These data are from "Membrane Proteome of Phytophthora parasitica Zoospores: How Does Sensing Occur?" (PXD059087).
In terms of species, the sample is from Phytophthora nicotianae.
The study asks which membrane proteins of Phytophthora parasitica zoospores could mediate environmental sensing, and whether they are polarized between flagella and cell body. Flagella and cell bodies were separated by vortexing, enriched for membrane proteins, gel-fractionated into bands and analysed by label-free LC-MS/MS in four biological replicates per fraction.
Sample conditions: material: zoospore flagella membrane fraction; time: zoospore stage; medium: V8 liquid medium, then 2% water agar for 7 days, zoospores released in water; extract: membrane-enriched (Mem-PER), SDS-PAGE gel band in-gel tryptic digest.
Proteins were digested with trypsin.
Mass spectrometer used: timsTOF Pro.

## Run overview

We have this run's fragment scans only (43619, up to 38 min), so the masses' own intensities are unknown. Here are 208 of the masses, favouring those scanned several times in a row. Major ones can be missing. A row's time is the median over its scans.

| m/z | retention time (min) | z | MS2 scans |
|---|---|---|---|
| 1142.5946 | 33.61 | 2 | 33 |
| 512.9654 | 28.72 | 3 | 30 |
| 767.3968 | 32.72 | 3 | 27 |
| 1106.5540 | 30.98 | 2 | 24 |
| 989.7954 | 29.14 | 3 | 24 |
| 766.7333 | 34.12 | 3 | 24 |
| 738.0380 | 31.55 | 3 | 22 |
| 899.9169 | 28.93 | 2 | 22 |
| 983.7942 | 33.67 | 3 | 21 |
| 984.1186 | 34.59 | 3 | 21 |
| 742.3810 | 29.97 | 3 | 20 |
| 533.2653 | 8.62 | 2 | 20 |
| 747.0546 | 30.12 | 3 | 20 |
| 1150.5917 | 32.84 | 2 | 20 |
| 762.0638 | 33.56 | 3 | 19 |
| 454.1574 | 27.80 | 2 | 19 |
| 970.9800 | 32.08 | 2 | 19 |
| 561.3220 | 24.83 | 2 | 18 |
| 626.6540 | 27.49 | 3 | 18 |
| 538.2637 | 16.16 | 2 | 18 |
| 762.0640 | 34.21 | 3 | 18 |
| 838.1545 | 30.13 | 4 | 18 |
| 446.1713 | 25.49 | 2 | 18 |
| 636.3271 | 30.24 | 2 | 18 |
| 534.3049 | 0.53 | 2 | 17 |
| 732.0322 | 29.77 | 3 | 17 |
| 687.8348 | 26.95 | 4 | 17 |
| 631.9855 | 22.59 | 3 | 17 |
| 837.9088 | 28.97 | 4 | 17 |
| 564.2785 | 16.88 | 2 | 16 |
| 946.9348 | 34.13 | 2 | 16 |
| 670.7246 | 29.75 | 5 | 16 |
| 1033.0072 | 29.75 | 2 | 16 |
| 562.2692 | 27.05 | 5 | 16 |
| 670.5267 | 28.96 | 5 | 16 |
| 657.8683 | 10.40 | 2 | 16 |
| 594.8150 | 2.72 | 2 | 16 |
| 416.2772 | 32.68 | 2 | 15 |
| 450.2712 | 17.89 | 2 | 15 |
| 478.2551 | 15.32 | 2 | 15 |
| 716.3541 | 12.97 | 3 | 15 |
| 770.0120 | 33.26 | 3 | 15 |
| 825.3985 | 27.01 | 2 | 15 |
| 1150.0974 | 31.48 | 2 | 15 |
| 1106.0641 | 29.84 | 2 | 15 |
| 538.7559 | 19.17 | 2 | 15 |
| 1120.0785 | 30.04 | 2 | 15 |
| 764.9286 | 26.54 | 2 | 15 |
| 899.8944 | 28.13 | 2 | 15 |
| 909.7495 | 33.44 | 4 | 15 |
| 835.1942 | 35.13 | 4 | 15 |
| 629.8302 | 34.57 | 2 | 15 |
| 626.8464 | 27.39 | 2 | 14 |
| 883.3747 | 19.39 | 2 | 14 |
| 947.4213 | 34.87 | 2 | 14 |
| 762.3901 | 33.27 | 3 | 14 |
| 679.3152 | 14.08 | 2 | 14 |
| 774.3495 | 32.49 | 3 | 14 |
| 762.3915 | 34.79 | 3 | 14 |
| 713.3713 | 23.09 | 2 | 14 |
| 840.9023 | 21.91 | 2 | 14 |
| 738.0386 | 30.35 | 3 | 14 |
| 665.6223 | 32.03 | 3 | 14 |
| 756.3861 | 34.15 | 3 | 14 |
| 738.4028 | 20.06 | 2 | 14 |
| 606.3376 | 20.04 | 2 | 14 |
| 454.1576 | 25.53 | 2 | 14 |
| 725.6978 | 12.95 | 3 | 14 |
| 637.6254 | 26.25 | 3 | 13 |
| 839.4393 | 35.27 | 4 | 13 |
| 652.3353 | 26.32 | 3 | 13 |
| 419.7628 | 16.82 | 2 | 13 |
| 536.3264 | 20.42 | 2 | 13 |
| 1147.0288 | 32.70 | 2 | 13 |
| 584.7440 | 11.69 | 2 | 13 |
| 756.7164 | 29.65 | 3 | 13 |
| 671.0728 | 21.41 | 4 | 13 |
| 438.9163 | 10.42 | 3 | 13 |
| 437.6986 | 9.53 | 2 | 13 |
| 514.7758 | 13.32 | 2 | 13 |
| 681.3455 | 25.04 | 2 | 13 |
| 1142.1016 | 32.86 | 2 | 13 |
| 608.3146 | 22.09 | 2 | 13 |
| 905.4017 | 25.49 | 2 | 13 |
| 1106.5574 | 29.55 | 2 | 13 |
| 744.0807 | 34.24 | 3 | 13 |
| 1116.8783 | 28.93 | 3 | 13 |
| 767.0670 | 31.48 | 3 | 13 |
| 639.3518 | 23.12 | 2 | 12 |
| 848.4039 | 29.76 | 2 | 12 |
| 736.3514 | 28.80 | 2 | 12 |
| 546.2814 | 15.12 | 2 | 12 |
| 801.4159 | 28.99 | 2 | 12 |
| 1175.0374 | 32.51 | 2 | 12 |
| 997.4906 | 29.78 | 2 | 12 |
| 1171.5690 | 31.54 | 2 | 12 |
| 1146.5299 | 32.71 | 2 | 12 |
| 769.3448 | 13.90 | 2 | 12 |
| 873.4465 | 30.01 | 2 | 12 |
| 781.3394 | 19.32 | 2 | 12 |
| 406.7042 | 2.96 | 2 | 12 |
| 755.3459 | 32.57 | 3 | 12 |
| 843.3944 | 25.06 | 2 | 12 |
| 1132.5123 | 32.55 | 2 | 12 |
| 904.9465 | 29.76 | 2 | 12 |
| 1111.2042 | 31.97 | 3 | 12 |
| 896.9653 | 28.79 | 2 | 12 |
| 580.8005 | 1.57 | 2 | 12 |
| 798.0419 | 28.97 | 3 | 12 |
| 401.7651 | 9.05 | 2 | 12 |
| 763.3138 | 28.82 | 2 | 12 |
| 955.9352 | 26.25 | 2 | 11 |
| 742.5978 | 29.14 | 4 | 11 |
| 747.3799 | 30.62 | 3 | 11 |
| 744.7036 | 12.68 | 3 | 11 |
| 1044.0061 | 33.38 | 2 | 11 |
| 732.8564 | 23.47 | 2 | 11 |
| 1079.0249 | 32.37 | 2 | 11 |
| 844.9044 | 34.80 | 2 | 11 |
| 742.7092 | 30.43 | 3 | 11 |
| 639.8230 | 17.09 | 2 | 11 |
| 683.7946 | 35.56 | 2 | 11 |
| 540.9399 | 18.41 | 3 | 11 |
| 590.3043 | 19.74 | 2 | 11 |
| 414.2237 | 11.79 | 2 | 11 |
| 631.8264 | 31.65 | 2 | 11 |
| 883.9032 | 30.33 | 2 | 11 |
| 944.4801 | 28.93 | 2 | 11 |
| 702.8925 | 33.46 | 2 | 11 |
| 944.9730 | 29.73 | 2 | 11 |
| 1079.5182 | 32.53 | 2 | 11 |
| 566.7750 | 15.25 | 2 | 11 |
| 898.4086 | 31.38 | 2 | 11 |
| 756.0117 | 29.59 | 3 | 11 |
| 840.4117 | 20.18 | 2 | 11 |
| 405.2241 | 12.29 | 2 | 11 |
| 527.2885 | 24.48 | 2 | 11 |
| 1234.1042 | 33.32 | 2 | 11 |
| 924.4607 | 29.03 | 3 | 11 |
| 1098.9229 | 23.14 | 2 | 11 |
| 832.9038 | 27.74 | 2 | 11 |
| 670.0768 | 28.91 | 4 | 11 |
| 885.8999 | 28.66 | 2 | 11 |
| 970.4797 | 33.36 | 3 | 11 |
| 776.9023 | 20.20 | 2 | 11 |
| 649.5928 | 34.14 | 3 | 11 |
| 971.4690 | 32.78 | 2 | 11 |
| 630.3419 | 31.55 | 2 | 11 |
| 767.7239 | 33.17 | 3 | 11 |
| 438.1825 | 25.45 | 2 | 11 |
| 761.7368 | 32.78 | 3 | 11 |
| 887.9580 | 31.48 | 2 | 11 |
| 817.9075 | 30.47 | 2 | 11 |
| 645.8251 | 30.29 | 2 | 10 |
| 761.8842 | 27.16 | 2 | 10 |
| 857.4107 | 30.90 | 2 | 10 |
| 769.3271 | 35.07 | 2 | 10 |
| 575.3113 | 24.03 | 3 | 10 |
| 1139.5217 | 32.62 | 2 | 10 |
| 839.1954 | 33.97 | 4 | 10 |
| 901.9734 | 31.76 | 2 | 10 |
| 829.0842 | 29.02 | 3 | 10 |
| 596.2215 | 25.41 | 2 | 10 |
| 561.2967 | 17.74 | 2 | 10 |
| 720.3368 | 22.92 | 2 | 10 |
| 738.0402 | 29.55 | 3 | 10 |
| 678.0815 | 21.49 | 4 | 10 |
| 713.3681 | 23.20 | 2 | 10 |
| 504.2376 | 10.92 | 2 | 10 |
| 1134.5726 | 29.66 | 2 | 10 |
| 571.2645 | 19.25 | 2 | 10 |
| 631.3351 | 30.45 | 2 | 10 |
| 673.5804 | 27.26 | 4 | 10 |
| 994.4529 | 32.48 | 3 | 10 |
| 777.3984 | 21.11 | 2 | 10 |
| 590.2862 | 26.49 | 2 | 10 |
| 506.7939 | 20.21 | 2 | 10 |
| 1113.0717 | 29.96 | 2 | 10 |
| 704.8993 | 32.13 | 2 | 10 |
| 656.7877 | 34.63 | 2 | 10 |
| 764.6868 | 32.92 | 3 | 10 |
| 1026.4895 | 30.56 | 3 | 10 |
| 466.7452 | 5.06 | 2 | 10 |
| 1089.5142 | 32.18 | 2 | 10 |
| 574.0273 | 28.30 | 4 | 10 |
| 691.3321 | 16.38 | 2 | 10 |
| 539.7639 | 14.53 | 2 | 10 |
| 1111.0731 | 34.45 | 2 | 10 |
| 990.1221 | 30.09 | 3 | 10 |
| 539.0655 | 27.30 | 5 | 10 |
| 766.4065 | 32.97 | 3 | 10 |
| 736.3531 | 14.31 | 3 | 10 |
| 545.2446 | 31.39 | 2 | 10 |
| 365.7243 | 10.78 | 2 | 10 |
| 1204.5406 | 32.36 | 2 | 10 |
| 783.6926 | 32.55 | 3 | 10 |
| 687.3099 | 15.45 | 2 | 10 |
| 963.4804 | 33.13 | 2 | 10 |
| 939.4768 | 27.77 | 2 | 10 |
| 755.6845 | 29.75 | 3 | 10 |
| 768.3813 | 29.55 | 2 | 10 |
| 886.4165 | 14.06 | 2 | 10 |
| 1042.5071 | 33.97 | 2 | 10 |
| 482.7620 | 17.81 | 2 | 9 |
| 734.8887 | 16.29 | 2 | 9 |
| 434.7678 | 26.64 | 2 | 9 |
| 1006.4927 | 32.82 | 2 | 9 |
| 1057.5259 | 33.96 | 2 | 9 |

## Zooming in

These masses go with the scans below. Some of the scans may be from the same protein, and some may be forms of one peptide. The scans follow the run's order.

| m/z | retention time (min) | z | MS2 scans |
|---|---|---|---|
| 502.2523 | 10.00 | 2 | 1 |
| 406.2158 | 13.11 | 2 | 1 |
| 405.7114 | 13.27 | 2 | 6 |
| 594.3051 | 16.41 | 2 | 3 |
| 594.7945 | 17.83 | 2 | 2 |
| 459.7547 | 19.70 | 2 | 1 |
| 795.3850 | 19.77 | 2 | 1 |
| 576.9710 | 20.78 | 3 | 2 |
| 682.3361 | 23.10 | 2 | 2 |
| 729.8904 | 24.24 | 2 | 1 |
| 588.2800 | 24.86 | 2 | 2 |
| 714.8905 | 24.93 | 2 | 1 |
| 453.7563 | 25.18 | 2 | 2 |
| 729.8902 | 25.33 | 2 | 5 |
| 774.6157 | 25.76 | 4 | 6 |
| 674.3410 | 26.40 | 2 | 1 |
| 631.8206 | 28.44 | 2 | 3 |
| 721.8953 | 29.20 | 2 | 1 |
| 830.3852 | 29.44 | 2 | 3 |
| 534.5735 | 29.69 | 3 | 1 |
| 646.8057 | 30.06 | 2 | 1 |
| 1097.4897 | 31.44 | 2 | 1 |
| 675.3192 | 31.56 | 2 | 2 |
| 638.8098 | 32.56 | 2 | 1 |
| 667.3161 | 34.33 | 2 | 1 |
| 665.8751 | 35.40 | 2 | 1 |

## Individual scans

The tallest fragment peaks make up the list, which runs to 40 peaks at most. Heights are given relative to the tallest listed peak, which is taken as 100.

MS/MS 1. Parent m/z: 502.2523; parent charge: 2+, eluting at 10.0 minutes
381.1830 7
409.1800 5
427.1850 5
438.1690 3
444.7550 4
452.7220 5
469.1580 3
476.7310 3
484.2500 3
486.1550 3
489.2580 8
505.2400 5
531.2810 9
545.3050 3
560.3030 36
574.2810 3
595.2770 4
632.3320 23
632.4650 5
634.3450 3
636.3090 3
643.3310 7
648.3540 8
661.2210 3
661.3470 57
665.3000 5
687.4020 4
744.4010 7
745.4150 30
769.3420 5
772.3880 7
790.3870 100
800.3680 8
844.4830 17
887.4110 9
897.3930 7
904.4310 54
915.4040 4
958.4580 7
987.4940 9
Best candidate: VNETAWQR
Confidence: very high
Next best: -
Source protein: Ubiquinone biosynthesis monooxygenase COQ6, mitochondrial (L917_11862, W2KVG6)
Peak identities: 427.1850 (b_4-NH3), 452.7220 (y_7++), 489.2580 (y_3), 560.3030 (y_4), 643.3310 (y_5-H2O), 661.3470 (y_5), 772.3880 (y_6-H2O), 790.3870 (y_6), 887.4110 (y_7-NH3), 904.4310 (y_7)

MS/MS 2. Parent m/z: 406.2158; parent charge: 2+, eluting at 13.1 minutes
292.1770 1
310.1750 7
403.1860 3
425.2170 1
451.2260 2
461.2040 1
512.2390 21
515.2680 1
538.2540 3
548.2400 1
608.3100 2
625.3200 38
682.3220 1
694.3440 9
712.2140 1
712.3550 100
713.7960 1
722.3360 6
Best candidate: VSLSDYK
Confidence: very high
Next best: -
Source protein: thioredoxin-dependent peroxiredoxin (L914_05607, W2NQV9)
Peak identities: 310.1750 (y_2), 512.2390 (y_4), 625.3200 (y_5), 694.3440 (y_6-H2O), 712.3550 (y_6)

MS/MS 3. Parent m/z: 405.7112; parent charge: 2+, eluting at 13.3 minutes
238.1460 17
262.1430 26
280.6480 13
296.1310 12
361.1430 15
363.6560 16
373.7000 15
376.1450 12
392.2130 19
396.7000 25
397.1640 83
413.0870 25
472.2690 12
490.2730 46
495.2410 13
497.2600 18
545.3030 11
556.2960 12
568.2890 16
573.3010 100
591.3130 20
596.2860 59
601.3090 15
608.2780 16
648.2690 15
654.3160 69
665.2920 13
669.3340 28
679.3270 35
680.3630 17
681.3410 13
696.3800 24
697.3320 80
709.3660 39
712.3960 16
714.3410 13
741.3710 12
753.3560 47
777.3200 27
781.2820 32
Best candidate: unknown

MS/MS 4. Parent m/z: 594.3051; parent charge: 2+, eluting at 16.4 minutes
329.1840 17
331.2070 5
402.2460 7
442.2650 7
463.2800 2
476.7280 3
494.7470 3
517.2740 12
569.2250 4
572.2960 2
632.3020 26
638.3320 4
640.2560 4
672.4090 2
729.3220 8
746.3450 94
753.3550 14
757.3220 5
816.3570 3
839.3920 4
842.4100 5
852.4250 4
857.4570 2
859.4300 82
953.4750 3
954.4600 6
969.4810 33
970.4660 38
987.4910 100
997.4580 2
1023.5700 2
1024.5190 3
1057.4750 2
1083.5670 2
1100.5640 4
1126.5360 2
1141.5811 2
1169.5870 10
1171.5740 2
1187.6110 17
Best candidate: SIQINDDAVGR
Confidence: very high
Next best: -
Source protein: thioredoxin-dependent peroxiredoxin (L914_05607, W2NQV9)
Peak identities: 329.1840 (b_3), 331.2070 (y_3), 402.2460 (y_4), 442.2650 (b_4), 517.2740 (y_5), 632.3020 (y_6), 729.3220 (y_7-NH3), 746.3450 (y_7), 839.3920 (b_8-H2O), 842.4100 (y_8-NH3), 859.4300 (y_8), 969.4810 (y_9-H2O), 970.4660 (y_9-NH3), 987.4910 (y_9), 1100.5640 (y_10), 1187.6110 (p)

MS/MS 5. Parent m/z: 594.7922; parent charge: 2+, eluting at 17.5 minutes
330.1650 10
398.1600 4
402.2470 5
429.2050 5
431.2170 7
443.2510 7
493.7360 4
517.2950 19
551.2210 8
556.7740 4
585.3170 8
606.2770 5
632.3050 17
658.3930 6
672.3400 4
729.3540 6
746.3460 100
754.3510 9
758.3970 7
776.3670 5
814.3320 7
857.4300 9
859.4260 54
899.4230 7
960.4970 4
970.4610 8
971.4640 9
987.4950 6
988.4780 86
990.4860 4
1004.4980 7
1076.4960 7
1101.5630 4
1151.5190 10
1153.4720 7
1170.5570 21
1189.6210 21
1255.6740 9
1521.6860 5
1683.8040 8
Relative to scan 4, this peptide measures about 0.97 Da heavier. The peaks in common include scan 4's y_4, y_6, y_7 and y_8. Moved by the same mass: that scan's b_3 to 330.1650, b_4 to 443.2510, y_9 to 988.4780, y_10 to 1101.5630.
Best candidate: SIQ[Deamidated]INDDAVGR
Confidence: high
Next best: -
Source protein: thioredoxin-dependent peroxiredoxin (L914_05607, W2NQV9)
Peak identities: 330.1650 (b_3), 402.2470 (y_4), 443.2510 (b_4), 632.3050 (y_6), 746.3460 (y_7), 859.4260 (y_8), 970.4610 (y_9-H2O), 971.4640 (y_9-H2O 13C), 988.4780 (y_9), 1101.5630 (y_10)

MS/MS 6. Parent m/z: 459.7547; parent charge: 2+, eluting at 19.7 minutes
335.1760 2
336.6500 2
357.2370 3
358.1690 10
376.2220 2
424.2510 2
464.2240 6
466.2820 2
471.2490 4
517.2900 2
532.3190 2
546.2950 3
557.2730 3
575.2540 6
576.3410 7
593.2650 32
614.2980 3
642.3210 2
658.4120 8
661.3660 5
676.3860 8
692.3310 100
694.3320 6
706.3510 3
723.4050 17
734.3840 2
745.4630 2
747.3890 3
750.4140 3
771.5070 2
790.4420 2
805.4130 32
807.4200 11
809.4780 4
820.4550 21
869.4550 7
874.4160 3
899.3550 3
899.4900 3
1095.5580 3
Best candidate: LLVEEMGK
Confidence: very high
Next best: -
Source protein: DNA-directed RNA polymerase III subunit RPC8 (AM587_10002193, A0A0W8CNL9)
Peak identities: 335.1760 (y_3), 464.2240 (y_4), 471.2490 (internal-LVEE), 575.2540 (y_5-H2O), 593.2650 (y_5), 692.3310 (y_6), 805.4130 (y_7)

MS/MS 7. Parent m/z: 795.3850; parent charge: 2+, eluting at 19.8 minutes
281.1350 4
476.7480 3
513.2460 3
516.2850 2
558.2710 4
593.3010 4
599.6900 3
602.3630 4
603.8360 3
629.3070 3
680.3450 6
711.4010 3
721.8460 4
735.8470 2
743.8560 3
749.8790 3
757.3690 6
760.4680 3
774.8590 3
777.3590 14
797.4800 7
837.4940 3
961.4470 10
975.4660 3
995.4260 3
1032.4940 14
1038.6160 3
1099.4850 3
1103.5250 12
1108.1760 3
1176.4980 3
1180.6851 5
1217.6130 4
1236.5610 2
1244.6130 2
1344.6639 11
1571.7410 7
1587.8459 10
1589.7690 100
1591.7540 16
Best candidate: MNQLAADTDDSAPLK
Confidence: high
Next best: -
Source protein: Ubiquinone biosynthesis monooxygenase COQ6, mitochondrial (L917_11862, W2KVG6)
Peak identities: 558.2710 (b_5), 629.3070 (b_6), 961.4470 (y_9), 1032.4940 (y_10), 1103.5250 (y_11), 1344.6639 (y_13)

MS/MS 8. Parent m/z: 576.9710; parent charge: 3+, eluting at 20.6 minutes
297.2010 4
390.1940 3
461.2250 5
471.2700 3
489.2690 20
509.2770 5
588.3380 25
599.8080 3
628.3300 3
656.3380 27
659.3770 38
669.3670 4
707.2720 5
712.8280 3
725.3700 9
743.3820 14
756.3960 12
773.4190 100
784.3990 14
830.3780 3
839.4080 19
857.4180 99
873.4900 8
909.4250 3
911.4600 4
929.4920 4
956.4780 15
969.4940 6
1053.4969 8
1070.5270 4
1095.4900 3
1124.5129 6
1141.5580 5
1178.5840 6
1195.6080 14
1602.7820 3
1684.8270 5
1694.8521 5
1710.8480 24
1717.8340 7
Best candidate: KPAPDFSNVNAVVNEK
Confidence: very high
Next best: -
Source protein: thioredoxin-dependent peroxiredoxin (L914_05607, W2NQV9)
Peak identities: 390.1940 (y_3), 489.2690 (y_4), 509.2770 (b_5), 588.3380 (y_5), 656.3380 (b_6), 659.3770 (y_6), 725.3700 (b_7-H2O), 743.3820 (b_7), 756.3960 (y_7-NH3), 773.4190 (y_7), 839.4080 (b_8-H2O), 857.4180 (b_8), 956.4780 (b_9), 969.4940 (y_9-NH3), 1053.4969 (b_10-NH3), 1070.5270 (b_10), 1141.5580 (b_11)

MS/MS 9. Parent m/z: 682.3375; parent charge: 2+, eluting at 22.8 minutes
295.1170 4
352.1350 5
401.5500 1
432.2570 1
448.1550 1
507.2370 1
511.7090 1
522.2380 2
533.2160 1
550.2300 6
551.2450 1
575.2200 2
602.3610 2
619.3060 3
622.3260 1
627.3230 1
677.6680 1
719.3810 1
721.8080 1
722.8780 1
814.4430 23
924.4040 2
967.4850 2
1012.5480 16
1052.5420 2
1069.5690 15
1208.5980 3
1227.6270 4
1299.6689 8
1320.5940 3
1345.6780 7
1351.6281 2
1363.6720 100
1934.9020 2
Best candidate: M[Oxidation]FGPTPDAVSVAR
Confidence: high
Next best: -
Source protein: Ubiquinone biosynthesis monooxygenase COQ6, mitochondrial (L917_11862, W2KVG6)
Peak identities: 352.1350 (b_3), 432.2570 (y_4), 522.2380 (a_5), 550.2300 (b_5), 602.3610 (y_6), 814.4430 (y_8), 1012.5480 (y_10), 1052.5420 (y_11-NH3), 1069.5690 (y_11), 1363.6720 (p)

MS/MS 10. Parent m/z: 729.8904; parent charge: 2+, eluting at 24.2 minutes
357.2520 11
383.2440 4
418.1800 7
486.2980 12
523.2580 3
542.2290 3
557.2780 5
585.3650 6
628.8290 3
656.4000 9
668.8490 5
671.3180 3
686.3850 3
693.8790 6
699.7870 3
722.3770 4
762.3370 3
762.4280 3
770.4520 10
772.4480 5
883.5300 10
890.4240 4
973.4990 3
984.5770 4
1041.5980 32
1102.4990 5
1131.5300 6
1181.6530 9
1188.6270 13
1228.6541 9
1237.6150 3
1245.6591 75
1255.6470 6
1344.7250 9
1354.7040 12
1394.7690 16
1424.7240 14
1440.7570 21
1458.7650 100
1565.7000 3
Best candidate: NVGM[Oxidation]GTLNAVEPLK
Confidence: very high
Next best: -
Source protein: Ubiquinone biosynthesis monooxygenase COQ6, mitochondrial (L917_11862, W2KVG6)
Peak identities: 357.2520 (y_3), 418.1800 (b_4), 486.2980 (y_4), 585.3650 (y_5), 656.4000 (y_6), 671.3180 (b_7-H2O), 770.4520 (y_7), 883.5300 (y_8), 984.5770 (y_9), 1041.5980 (y_10), 1181.6530 (y_12-CH4SO), 1188.6270 (y_11), 1245.6591 (y_12), 1344.7250 (y_13), 1458.7650 (p)

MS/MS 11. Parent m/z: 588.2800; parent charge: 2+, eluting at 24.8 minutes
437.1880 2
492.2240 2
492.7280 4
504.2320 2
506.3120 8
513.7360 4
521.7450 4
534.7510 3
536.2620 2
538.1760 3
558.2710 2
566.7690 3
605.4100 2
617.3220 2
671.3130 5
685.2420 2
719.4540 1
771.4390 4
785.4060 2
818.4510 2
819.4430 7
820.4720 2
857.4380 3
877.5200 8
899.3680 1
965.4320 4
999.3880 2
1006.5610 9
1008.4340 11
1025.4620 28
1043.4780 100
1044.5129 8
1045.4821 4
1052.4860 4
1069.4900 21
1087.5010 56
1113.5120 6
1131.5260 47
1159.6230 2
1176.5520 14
Best candidate: no confident match

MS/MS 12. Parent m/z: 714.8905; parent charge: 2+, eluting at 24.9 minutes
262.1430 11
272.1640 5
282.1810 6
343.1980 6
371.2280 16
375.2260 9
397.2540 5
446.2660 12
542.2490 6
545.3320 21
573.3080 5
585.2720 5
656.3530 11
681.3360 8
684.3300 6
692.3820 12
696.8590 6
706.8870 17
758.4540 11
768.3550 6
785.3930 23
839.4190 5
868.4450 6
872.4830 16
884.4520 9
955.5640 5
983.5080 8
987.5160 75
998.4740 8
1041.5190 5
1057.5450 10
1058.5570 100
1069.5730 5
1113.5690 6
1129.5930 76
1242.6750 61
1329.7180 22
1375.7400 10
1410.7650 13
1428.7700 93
Best candidate: VSLAADNNVVAIDK
Confidence: very high
Next best: -
Source protein: DNA-directed RNA polymerase III subunit RPC8 (AM587_10002193, A0A0W8CNL9)
Peak identities: 262.1430 (y_2), 272.1640 (internal-SLA), 282.1810 (b_3-H2O), 343.1980 (internal-SLAA), 371.2280 (b_4), 375.2260 (y_3), 446.2660 (y_4), 545.3320 (y_5), 656.3530 (y_13-H2O++), 758.4540 (y_7), 768.3550 (b_8-NH3), 785.3930 (b_8), 872.4830 (y_8), 884.4520 (b_9), 983.5080 (b_10), 987.5160 (y_9), 1041.5190 (y_10-NH3), 1058.5570 (y_10), 1129.5930 (y_11), 1242.6750 (y_12), 1329.7180 (y_13), 1428.7700 (p)

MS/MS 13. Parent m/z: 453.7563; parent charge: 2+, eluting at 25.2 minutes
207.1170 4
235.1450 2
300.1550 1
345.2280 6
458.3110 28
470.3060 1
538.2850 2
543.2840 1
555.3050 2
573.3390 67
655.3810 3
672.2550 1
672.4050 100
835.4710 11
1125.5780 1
Best candidate: VYADLVAR
Confidence: moderate
Next best: -
Source protein: DNA-directed RNA polymerase III subunit RPC8 (AM587_10002193, A0A0W8CNL9), if the peptide is right
Peak identities: 235.1450 (a_2), 300.1550 (internal-ADL), 345.2280 (y_3), 458.3110 (y_4), 573.3390 (y_5)

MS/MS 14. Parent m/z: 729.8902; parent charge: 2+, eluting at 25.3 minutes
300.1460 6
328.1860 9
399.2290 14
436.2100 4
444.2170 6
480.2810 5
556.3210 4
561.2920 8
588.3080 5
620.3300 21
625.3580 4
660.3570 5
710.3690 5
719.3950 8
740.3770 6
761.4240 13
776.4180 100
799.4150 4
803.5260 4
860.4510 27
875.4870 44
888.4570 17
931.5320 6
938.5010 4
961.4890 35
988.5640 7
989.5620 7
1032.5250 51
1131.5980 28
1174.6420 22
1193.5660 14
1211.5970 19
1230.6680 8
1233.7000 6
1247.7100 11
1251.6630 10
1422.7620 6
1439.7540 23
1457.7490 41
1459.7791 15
Best candidate: EVVVATEAVVEDAK
Confidence: very high
Next best: -
Source protein: Zonadhesin (L917_16939, W2KCN9)
Peak identities: 328.1860 (b_3), 399.2290 (internal-EAVV), 444.2170 (y_4-H2O), 480.2810 (b_5-H2O), 561.2920 (y_5), 660.3570 (y_6), 710.3690 (b_7-H2O), 799.4150 (b_8), 860.4510 (y_8), 961.4890 (y_9), 1032.5250 (y_10), 1131.5980 (y_11), 1230.6680 (y_12)

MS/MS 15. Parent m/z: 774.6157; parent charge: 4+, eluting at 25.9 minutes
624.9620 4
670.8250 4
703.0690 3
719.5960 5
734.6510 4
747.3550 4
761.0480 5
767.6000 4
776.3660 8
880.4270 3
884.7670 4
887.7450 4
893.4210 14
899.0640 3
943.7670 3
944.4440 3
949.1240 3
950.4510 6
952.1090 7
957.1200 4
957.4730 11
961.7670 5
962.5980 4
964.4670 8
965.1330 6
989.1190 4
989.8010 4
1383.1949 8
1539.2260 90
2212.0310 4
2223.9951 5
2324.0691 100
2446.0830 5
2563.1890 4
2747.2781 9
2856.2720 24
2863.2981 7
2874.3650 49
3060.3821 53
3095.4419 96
Best candidate: no reliable match

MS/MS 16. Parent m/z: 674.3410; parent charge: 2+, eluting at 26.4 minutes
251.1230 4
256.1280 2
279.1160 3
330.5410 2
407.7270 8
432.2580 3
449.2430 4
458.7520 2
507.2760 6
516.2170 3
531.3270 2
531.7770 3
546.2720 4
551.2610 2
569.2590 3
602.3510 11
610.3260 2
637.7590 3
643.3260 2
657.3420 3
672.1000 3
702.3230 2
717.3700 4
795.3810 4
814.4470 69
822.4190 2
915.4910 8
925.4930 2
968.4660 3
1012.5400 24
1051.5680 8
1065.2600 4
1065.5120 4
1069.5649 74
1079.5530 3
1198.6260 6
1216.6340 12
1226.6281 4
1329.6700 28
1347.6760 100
Against scan 9, this peptide measures about 15.99 Da lighter. Shared peaks include scan 9's y_4, y_8, y_10 and y_11.
Best candidate: MFGPTPDAVSVAR
Confidence: very high
Next best: -
Source protein: Ubiquinone biosynthesis monooxygenase COQ6, mitochondrial (L917_11862, W2KVG6)
Peak identities: 251.1230 (a_2), 256.1280 (internal-GPT), 279.1160 (b_2), 407.7270 (y_8++), 432.2580 (y_4), 449.2430 (y_9-H2O++), 531.3270 (y_5), 814.4470 (y_8), 915.4910 (y_9), 1012.5400 (y_10), 1051.5680 (y_11-H2O), 1069.5649 (y_11), 1198.6260 (y_12-H2O), 1216.6340 (y_12), 1347.6760 (p)

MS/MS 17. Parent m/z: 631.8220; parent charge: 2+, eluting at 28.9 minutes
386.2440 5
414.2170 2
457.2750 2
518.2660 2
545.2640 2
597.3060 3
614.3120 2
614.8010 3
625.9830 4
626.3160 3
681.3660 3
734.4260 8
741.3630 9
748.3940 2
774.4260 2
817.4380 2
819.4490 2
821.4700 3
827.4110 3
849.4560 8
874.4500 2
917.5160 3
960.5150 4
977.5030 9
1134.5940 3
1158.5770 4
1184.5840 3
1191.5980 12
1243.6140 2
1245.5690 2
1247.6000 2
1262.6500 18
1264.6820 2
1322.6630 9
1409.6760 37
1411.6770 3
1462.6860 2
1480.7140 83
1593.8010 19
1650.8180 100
Best candidate: no peptide assigned
Seems to contain ions of: SGVGIASMGVM[Oxidation]RPELAM[Oxidation]R, 3+, precursor 631.99. Ions: 1191.5980 (y_10), 1409.6760 (y_12), 1480.7140 (y_13), 1593.8010 (y_14), 1650.8180 (y_15)

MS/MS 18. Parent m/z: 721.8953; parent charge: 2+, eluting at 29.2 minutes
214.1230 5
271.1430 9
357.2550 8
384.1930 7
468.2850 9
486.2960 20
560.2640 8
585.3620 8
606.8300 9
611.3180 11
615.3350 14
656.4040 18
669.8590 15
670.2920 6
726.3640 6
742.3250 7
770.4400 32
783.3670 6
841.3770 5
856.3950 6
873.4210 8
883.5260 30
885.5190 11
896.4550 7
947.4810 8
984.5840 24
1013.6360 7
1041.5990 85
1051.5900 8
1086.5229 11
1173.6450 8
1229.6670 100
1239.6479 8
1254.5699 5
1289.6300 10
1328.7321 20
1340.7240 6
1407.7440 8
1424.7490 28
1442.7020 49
Against scan 10, the neutral mass is about 15.99 Da lighter. Recurring here: scan 10's y_3, y_4, y_5, y_6, y_7, y_8, y_9 and y_10. Moved by the same mass: scan 10's y_12 to 1229.6670, y_13 to 1328.7321.
Best candidate: NVGMGTLNAVEPLK
Confidence: very high
Next best: -
Source protein: Ubiquinone biosynthesis monooxygenase COQ6, mitochondrial (L917_11862, W2KVG6)
Peak identities: 214.1230 (b_2), 271.1430 (b_3), 357.2550 (y_3), 468.2850 (y_4-H2O), 486.2960 (y_4), 560.2640 (b_6), 585.3620 (y_5), 606.8300 (y_12-NH3++), 615.3350 (y_12++), 656.4040 (y_6), 770.4400 (y_7), 841.3770 (b_9-NH3), 883.5260 (y_8), 984.5840 (y_9), 1041.5990 (y_10), 1086.5229 (b_11), 1229.6670 (y_12), 1328.7321 (y_13)

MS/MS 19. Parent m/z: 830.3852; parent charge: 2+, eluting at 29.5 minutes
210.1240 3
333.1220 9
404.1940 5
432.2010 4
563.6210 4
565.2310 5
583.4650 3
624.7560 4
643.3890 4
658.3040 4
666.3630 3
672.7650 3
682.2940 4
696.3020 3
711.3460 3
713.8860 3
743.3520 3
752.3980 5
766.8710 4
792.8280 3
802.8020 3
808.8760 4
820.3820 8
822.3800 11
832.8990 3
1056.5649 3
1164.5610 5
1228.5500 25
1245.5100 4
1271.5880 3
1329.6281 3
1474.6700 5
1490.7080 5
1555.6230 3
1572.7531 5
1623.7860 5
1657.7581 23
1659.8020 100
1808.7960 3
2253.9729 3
Best candidate: unassigned

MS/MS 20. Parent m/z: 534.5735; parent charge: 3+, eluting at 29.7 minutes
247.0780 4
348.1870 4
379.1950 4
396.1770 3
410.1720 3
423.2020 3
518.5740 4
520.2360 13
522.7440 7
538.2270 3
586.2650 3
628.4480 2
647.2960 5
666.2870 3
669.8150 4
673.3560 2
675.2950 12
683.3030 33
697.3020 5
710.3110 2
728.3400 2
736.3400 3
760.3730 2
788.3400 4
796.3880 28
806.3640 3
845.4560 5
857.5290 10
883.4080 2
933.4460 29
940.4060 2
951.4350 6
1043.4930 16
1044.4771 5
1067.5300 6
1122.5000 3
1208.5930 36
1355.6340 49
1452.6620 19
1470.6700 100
Best candidate: MDFFQHLYGDNSK
Confidence: very high
Next best: -
Source protein: thioredoxin-dependent peroxiredoxin (L914_05607, W2NQV9)
Peak identities: 247.0780 (b_2), 348.1870 (y_3), 410.1720 (internal-DFF), 423.2020 (internal-FFQ), 520.2360 (y_5), 522.7440 (y_9-NH3++), 669.8150 (y_11-NH3++), 683.3030 (y_6), 796.3880 (y_7), 933.4460 (y_8), 1043.4930 (y_9-H2O), 1044.4771 (y_9-NH3), 1208.5930 (y_10), 1355.6340 (y_11), 1452.6620 (y_12-H2O), 1470.6700 (y_12)

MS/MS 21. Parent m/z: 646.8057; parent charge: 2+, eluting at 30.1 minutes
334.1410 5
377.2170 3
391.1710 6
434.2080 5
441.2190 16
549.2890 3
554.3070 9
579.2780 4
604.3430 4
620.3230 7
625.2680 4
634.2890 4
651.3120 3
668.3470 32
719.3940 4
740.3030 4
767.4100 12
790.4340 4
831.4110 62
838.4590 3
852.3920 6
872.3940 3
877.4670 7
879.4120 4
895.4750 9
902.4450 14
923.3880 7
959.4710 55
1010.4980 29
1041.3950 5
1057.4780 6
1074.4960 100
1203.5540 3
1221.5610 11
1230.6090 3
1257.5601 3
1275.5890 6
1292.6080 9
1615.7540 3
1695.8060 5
Best candidate: AFDGAYNIFM[Oxidation]K
Confidence: very high
Next best: -
Source protein: Cytochrome b-c1 complex subunit 9 (AM587_10005252, W2GPN1)
Peak identities: 334.1410 (b_3), 377.2170 (y_3-CH4SO), 441.2190 (y_3), 554.3070 (y_4), 625.2680 (b_6), 668.3470 (y_5), 767.4100 (y_6-CH4SO), 831.4110 (y_6), 852.3920 (b_8), 895.4750 (y_8-CH4SO), 902.4450 (y_7), 959.4710 (y_8), 1010.4980 (y_9-CH4SO), 1057.4780 (y_9-NH3), 1074.4960 (y_9), 1203.5540 (y_10-H2O), 1221.5610 (y_10), 1292.6080 (p)

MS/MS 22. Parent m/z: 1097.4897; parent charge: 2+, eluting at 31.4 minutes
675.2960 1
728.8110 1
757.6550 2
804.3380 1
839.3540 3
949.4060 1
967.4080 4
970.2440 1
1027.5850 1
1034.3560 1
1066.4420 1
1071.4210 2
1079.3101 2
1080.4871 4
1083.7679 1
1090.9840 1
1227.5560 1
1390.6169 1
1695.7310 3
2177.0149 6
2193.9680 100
Best candidate: SGENLSSEYFLQQYEDER
Confidence: high
Next best: -
Source protein: Ubiquinone biosynthesis monooxygenase COQ6, mitochondrial (L917_11862, W2KVG6)
Peak identities: 675.2960 (b_7), 804.3380 (b_8), 839.3540 (y_6), 967.4080 (b_9), 1080.4871 (y_8), 1227.5560 (b_11), 1390.6169 (y_10), 2193.9680 (p)

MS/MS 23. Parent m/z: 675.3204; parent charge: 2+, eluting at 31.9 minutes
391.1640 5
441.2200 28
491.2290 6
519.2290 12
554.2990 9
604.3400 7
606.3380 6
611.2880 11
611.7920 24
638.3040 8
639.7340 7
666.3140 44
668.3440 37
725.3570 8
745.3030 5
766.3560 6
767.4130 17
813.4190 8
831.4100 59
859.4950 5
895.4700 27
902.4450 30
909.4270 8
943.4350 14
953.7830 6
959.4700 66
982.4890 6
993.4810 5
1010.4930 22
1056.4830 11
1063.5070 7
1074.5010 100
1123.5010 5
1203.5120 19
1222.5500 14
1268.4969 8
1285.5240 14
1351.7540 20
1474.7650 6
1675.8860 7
Against scan 21, this peptide measures about 57.03 Da heavier. Recurring here: scan 21's y_3, y_4, y_5, y_6, y_7, y_8 and y_9. Shifted by that mass: scan 21's b_3 to 391.1640 (b_4 here), b_8 to 909.4270 (b_9 here).
Best candidate: GAFDGAYNIFM[Oxidation]K
Confidence: very high
Next best: -
Source protein: Cytochrome b-c1 complex subunit 9 (AM587_10005252, W2GPN1)
Peak identities: 391.1640 (b_4), 441.2200 (y_3), 491.2290 (a_6), 519.2290 (b_6), 554.2990 (y_4), 611.2880 (y_10++), 666.3140 (p-H2O++), 668.3440 (y_5), 767.4130 (y_6-CH4SO), 831.4100 (y_6), 895.4700 (y_8-CH4SO), 902.4450 (y_7), 909.4270 (b_9), 959.4700 (y_8), 1010.4930 (y_9-CH4SO), 1056.4830 (b_10), 1074.5010 (y_9), 1203.5120 (b_11)

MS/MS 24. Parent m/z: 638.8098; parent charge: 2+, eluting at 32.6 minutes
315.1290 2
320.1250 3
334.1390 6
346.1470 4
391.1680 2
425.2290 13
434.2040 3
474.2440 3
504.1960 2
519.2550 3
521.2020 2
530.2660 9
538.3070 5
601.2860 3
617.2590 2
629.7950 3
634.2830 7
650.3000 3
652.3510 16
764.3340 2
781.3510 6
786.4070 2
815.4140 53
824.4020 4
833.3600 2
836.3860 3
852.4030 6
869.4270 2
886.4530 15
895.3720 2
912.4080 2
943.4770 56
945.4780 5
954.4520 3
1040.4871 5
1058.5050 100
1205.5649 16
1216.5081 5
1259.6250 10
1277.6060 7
Relative to scan 21, the neutral mass is about 15.99 Da lighter. Recurring here: that scan's b_3 and b_8. Shifted by that mass: scan 21's y_3 to 425.2290, y_4 to 538.3070, y_5 to 652.3510, y_6 to 815.4140, y_7 to 886.4530.
Best candidate: AFDGAYNIFMK
Confidence: very high
Next best: -
Source protein: Cytochrome b-c1 complex subunit 9 (AM587_10005252, W2GPN1)
Peak identities: 320.1250 (internal-FDG), 334.1390 (b_3), 391.1680 (b_4), 425.2290 (y_3), 538.3070 (y_4), 629.7950 (p-H2O++), 652.3510 (y_5), 815.4140 (y_6), 824.4020 (a_8), 852.4030 (b_8), 869.4270 (y_7-NH3), 886.4530 (y_7), 943.4770 (y_8), 1040.4871 (y_9-H2O), 1058.5050 (y_9), 1205.5649 (y_10)

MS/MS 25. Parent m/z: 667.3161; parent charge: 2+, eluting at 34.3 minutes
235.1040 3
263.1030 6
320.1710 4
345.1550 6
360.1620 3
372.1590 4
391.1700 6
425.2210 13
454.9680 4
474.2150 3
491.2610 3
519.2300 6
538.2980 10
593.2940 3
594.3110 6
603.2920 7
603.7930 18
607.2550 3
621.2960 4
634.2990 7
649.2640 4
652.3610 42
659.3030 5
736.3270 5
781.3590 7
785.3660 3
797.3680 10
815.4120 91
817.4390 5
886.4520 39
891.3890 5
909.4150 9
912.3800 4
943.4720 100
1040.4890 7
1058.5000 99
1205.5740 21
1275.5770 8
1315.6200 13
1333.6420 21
Against scan 23, this peptide measures about 16.01 Da lighter. Recurring here: scan 23's b_6 and b_9. Shifted by that mass: scan 23's y_3 to 425.2210, y_4 to 538.2980, y_6 to 815.4120, y_7 to 886.4520, y_8 to 943.4720.
Best candidate: GAFDGAYNIFMK
Confidence: very high
Next best: -
Source protein: Cytochrome b-c1 complex subunit 9 (AM587_10005252, W2GPN1)
Peak identities: 263.1030 (internal-FD), 425.2210 (y_3), 519.2300 (b_6), 538.2980 (y_4), 603.2920 (y_10++), 652.3610 (y_5), 815.4120 (y_6), 886.4520 (y_7), 891.3890 (b_9-H2O), 909.4150 (b_9), 943.4720 (y_8), 1040.4890 (y_9-H2O), 1058.5000 (y_9), 1205.5740 (y_10)

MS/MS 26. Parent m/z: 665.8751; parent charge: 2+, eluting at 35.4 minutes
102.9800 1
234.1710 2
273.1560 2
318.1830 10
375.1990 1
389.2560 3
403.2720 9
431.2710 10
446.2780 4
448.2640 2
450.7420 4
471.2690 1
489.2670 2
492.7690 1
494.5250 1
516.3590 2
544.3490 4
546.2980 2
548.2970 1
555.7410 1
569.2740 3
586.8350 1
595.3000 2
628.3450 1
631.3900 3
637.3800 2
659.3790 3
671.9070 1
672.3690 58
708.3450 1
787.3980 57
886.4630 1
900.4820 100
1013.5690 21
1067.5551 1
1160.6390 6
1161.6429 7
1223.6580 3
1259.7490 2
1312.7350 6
Best candidate: GLFIIDPEGTIR
Confidence: very high
Next best: -
Source protein: thioredoxin-dependent peroxiredoxin (L914_05607, W2NQV9)
Peak identities: 318.1830 (b_3), 389.2560 (y_3), 403.2720 (a_4), 431.2710 (b_4), 446.2780 (y_4), 450.7420 (y_8++), 516.3590 (a_5), 544.3490 (b_5), 659.3790 (b_6), 672.3690 (y_6), 787.3980 (y_7), 900.4820 (y_8), 1013.5690 (y_9), 1160.6390 (y_10), 1161.6429 (y_10 13C)

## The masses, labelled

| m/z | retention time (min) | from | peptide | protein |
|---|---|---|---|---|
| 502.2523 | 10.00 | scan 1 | VNETAWQR | Ubiquinone biosynthesis monooxygenase COQ6, mitochondrial (W2KVG6) |
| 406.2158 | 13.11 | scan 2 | VSLSDYK | thioredoxin-dependent peroxiredoxin (W2NQV9) |
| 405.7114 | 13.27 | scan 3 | no label | - |
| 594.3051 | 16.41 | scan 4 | SIQINDDAVGR | thioredoxin-dependent peroxiredoxin (W2NQV9) |
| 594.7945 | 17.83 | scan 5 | SIQ[Deamidated]INDDAVGR | thioredoxin-dependent peroxiredoxin (W2NQV9) |
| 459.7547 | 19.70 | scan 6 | LLVEEMGK | DNA-directed RNA polymerase III subunit RPC8 (A0A0W8CNL9) |
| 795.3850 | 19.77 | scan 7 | MNQLAADTDDSAPLK | Ubiquinone biosynthesis monooxygenase COQ6, mitochondrial (W2KVG6) |
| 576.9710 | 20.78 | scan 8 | KPAPDFSNVNAVVNEK | thioredoxin-dependent peroxiredoxin (W2NQV9) |
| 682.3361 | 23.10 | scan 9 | M[Oxidation]FGPTPDAVSVAR | Ubiquinone biosynthesis monooxygenase COQ6, mitochondrial (W2KVG6) |
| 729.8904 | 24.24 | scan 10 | NVGM[Oxidation]GTLNAVEPLK | Ubiquinone biosynthesis monooxygenase COQ6, mitochondrial (W2KVG6) |
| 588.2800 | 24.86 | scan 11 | no label | - |
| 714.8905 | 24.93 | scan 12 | VSLAADNNVVAIDK | DNA-directed RNA polymerase III subunit RPC8 (A0A0W8CNL9) |
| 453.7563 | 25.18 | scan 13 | VYADLVAR (uncertain) | DNA-directed RNA polymerase III subunit RPC8 (A0A0W8CNL9), if the peptide is right |
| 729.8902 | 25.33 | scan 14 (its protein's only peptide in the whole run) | EVVVATEAVVEDAK | Zonadhesin (W2KCN9) (rests on one peptide) |
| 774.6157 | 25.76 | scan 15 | no label | - |
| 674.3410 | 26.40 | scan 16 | MFGPTPDAVSVAR | Ubiquinone biosynthesis monooxygenase COQ6, mitochondrial (W2KVG6) |
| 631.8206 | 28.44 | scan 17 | no label | - |
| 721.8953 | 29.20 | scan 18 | NVGMGTLNAVEPLK | Ubiquinone biosynthesis monooxygenase COQ6, mitochondrial (W2KVG6) |
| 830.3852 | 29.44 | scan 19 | no label | - |
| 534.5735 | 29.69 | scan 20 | MDFFQHLYGDNSK | thioredoxin-dependent peroxiredoxin (W2NQV9) |
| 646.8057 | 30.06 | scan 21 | AFDGAYNIFM[Oxidation]K | Cytochrome b-c1 complex subunit 9 (W2GPN1) |
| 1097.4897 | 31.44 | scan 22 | SGENLSSEYFLQQYEDER | Ubiquinone biosynthesis monooxygenase COQ6, mitochondrial (W2KVG6) |
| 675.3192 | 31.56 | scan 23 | GAFDGAYNIFM[Oxidation]K | Cytochrome b-c1 complex subunit 9 (W2GPN1) |
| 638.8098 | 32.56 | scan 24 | AFDGAYNIFMK | Cytochrome b-c1 complex subunit 9 (W2GPN1) |
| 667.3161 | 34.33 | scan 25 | GAFDGAYNIFMK | Cytochrome b-c1 complex subunit 9 (W2GPN1) |
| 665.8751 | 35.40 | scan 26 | GLFIIDPEGTIR | thioredoxin-dependent peroxiredoxin (W2NQV9) |

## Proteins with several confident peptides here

- Scans 1, 7, 9, 10, 16, 18 and 22: 5 peptides of Ubiquinone biosynthesis monooxygenase COQ6, mitochondrial (L917_11862, W2KVG6). These scans cover residues 161-175, 247-254, 412-429 and 446-472 of its 482 residues.
- Scans 2, 4, 5, 8, 20 and 26: 5 peptides of thioredoxin-dependent peroxiredoxin (L914_05607, W2NQV9). These scans cover residues 71-86, 90-96, 195-217 and 259-271 of its 275 residues.
- Scans 6 and 12: 2 peptides of DNA-directed RNA polymerase III subunit RPC8 (AM587_10002193, A0A0W8CNL9). These scans cover residues 853-860 and 964-977 of its 1903 residues. Scan 13 may belong here too.
- Scans 21, 23, 24 and 25: 2 peptides of Cytochrome b-c1 complex subunit 9 (AM587_10005252, W2GPN1). These scans cover residues 32-43 of its 116 residues.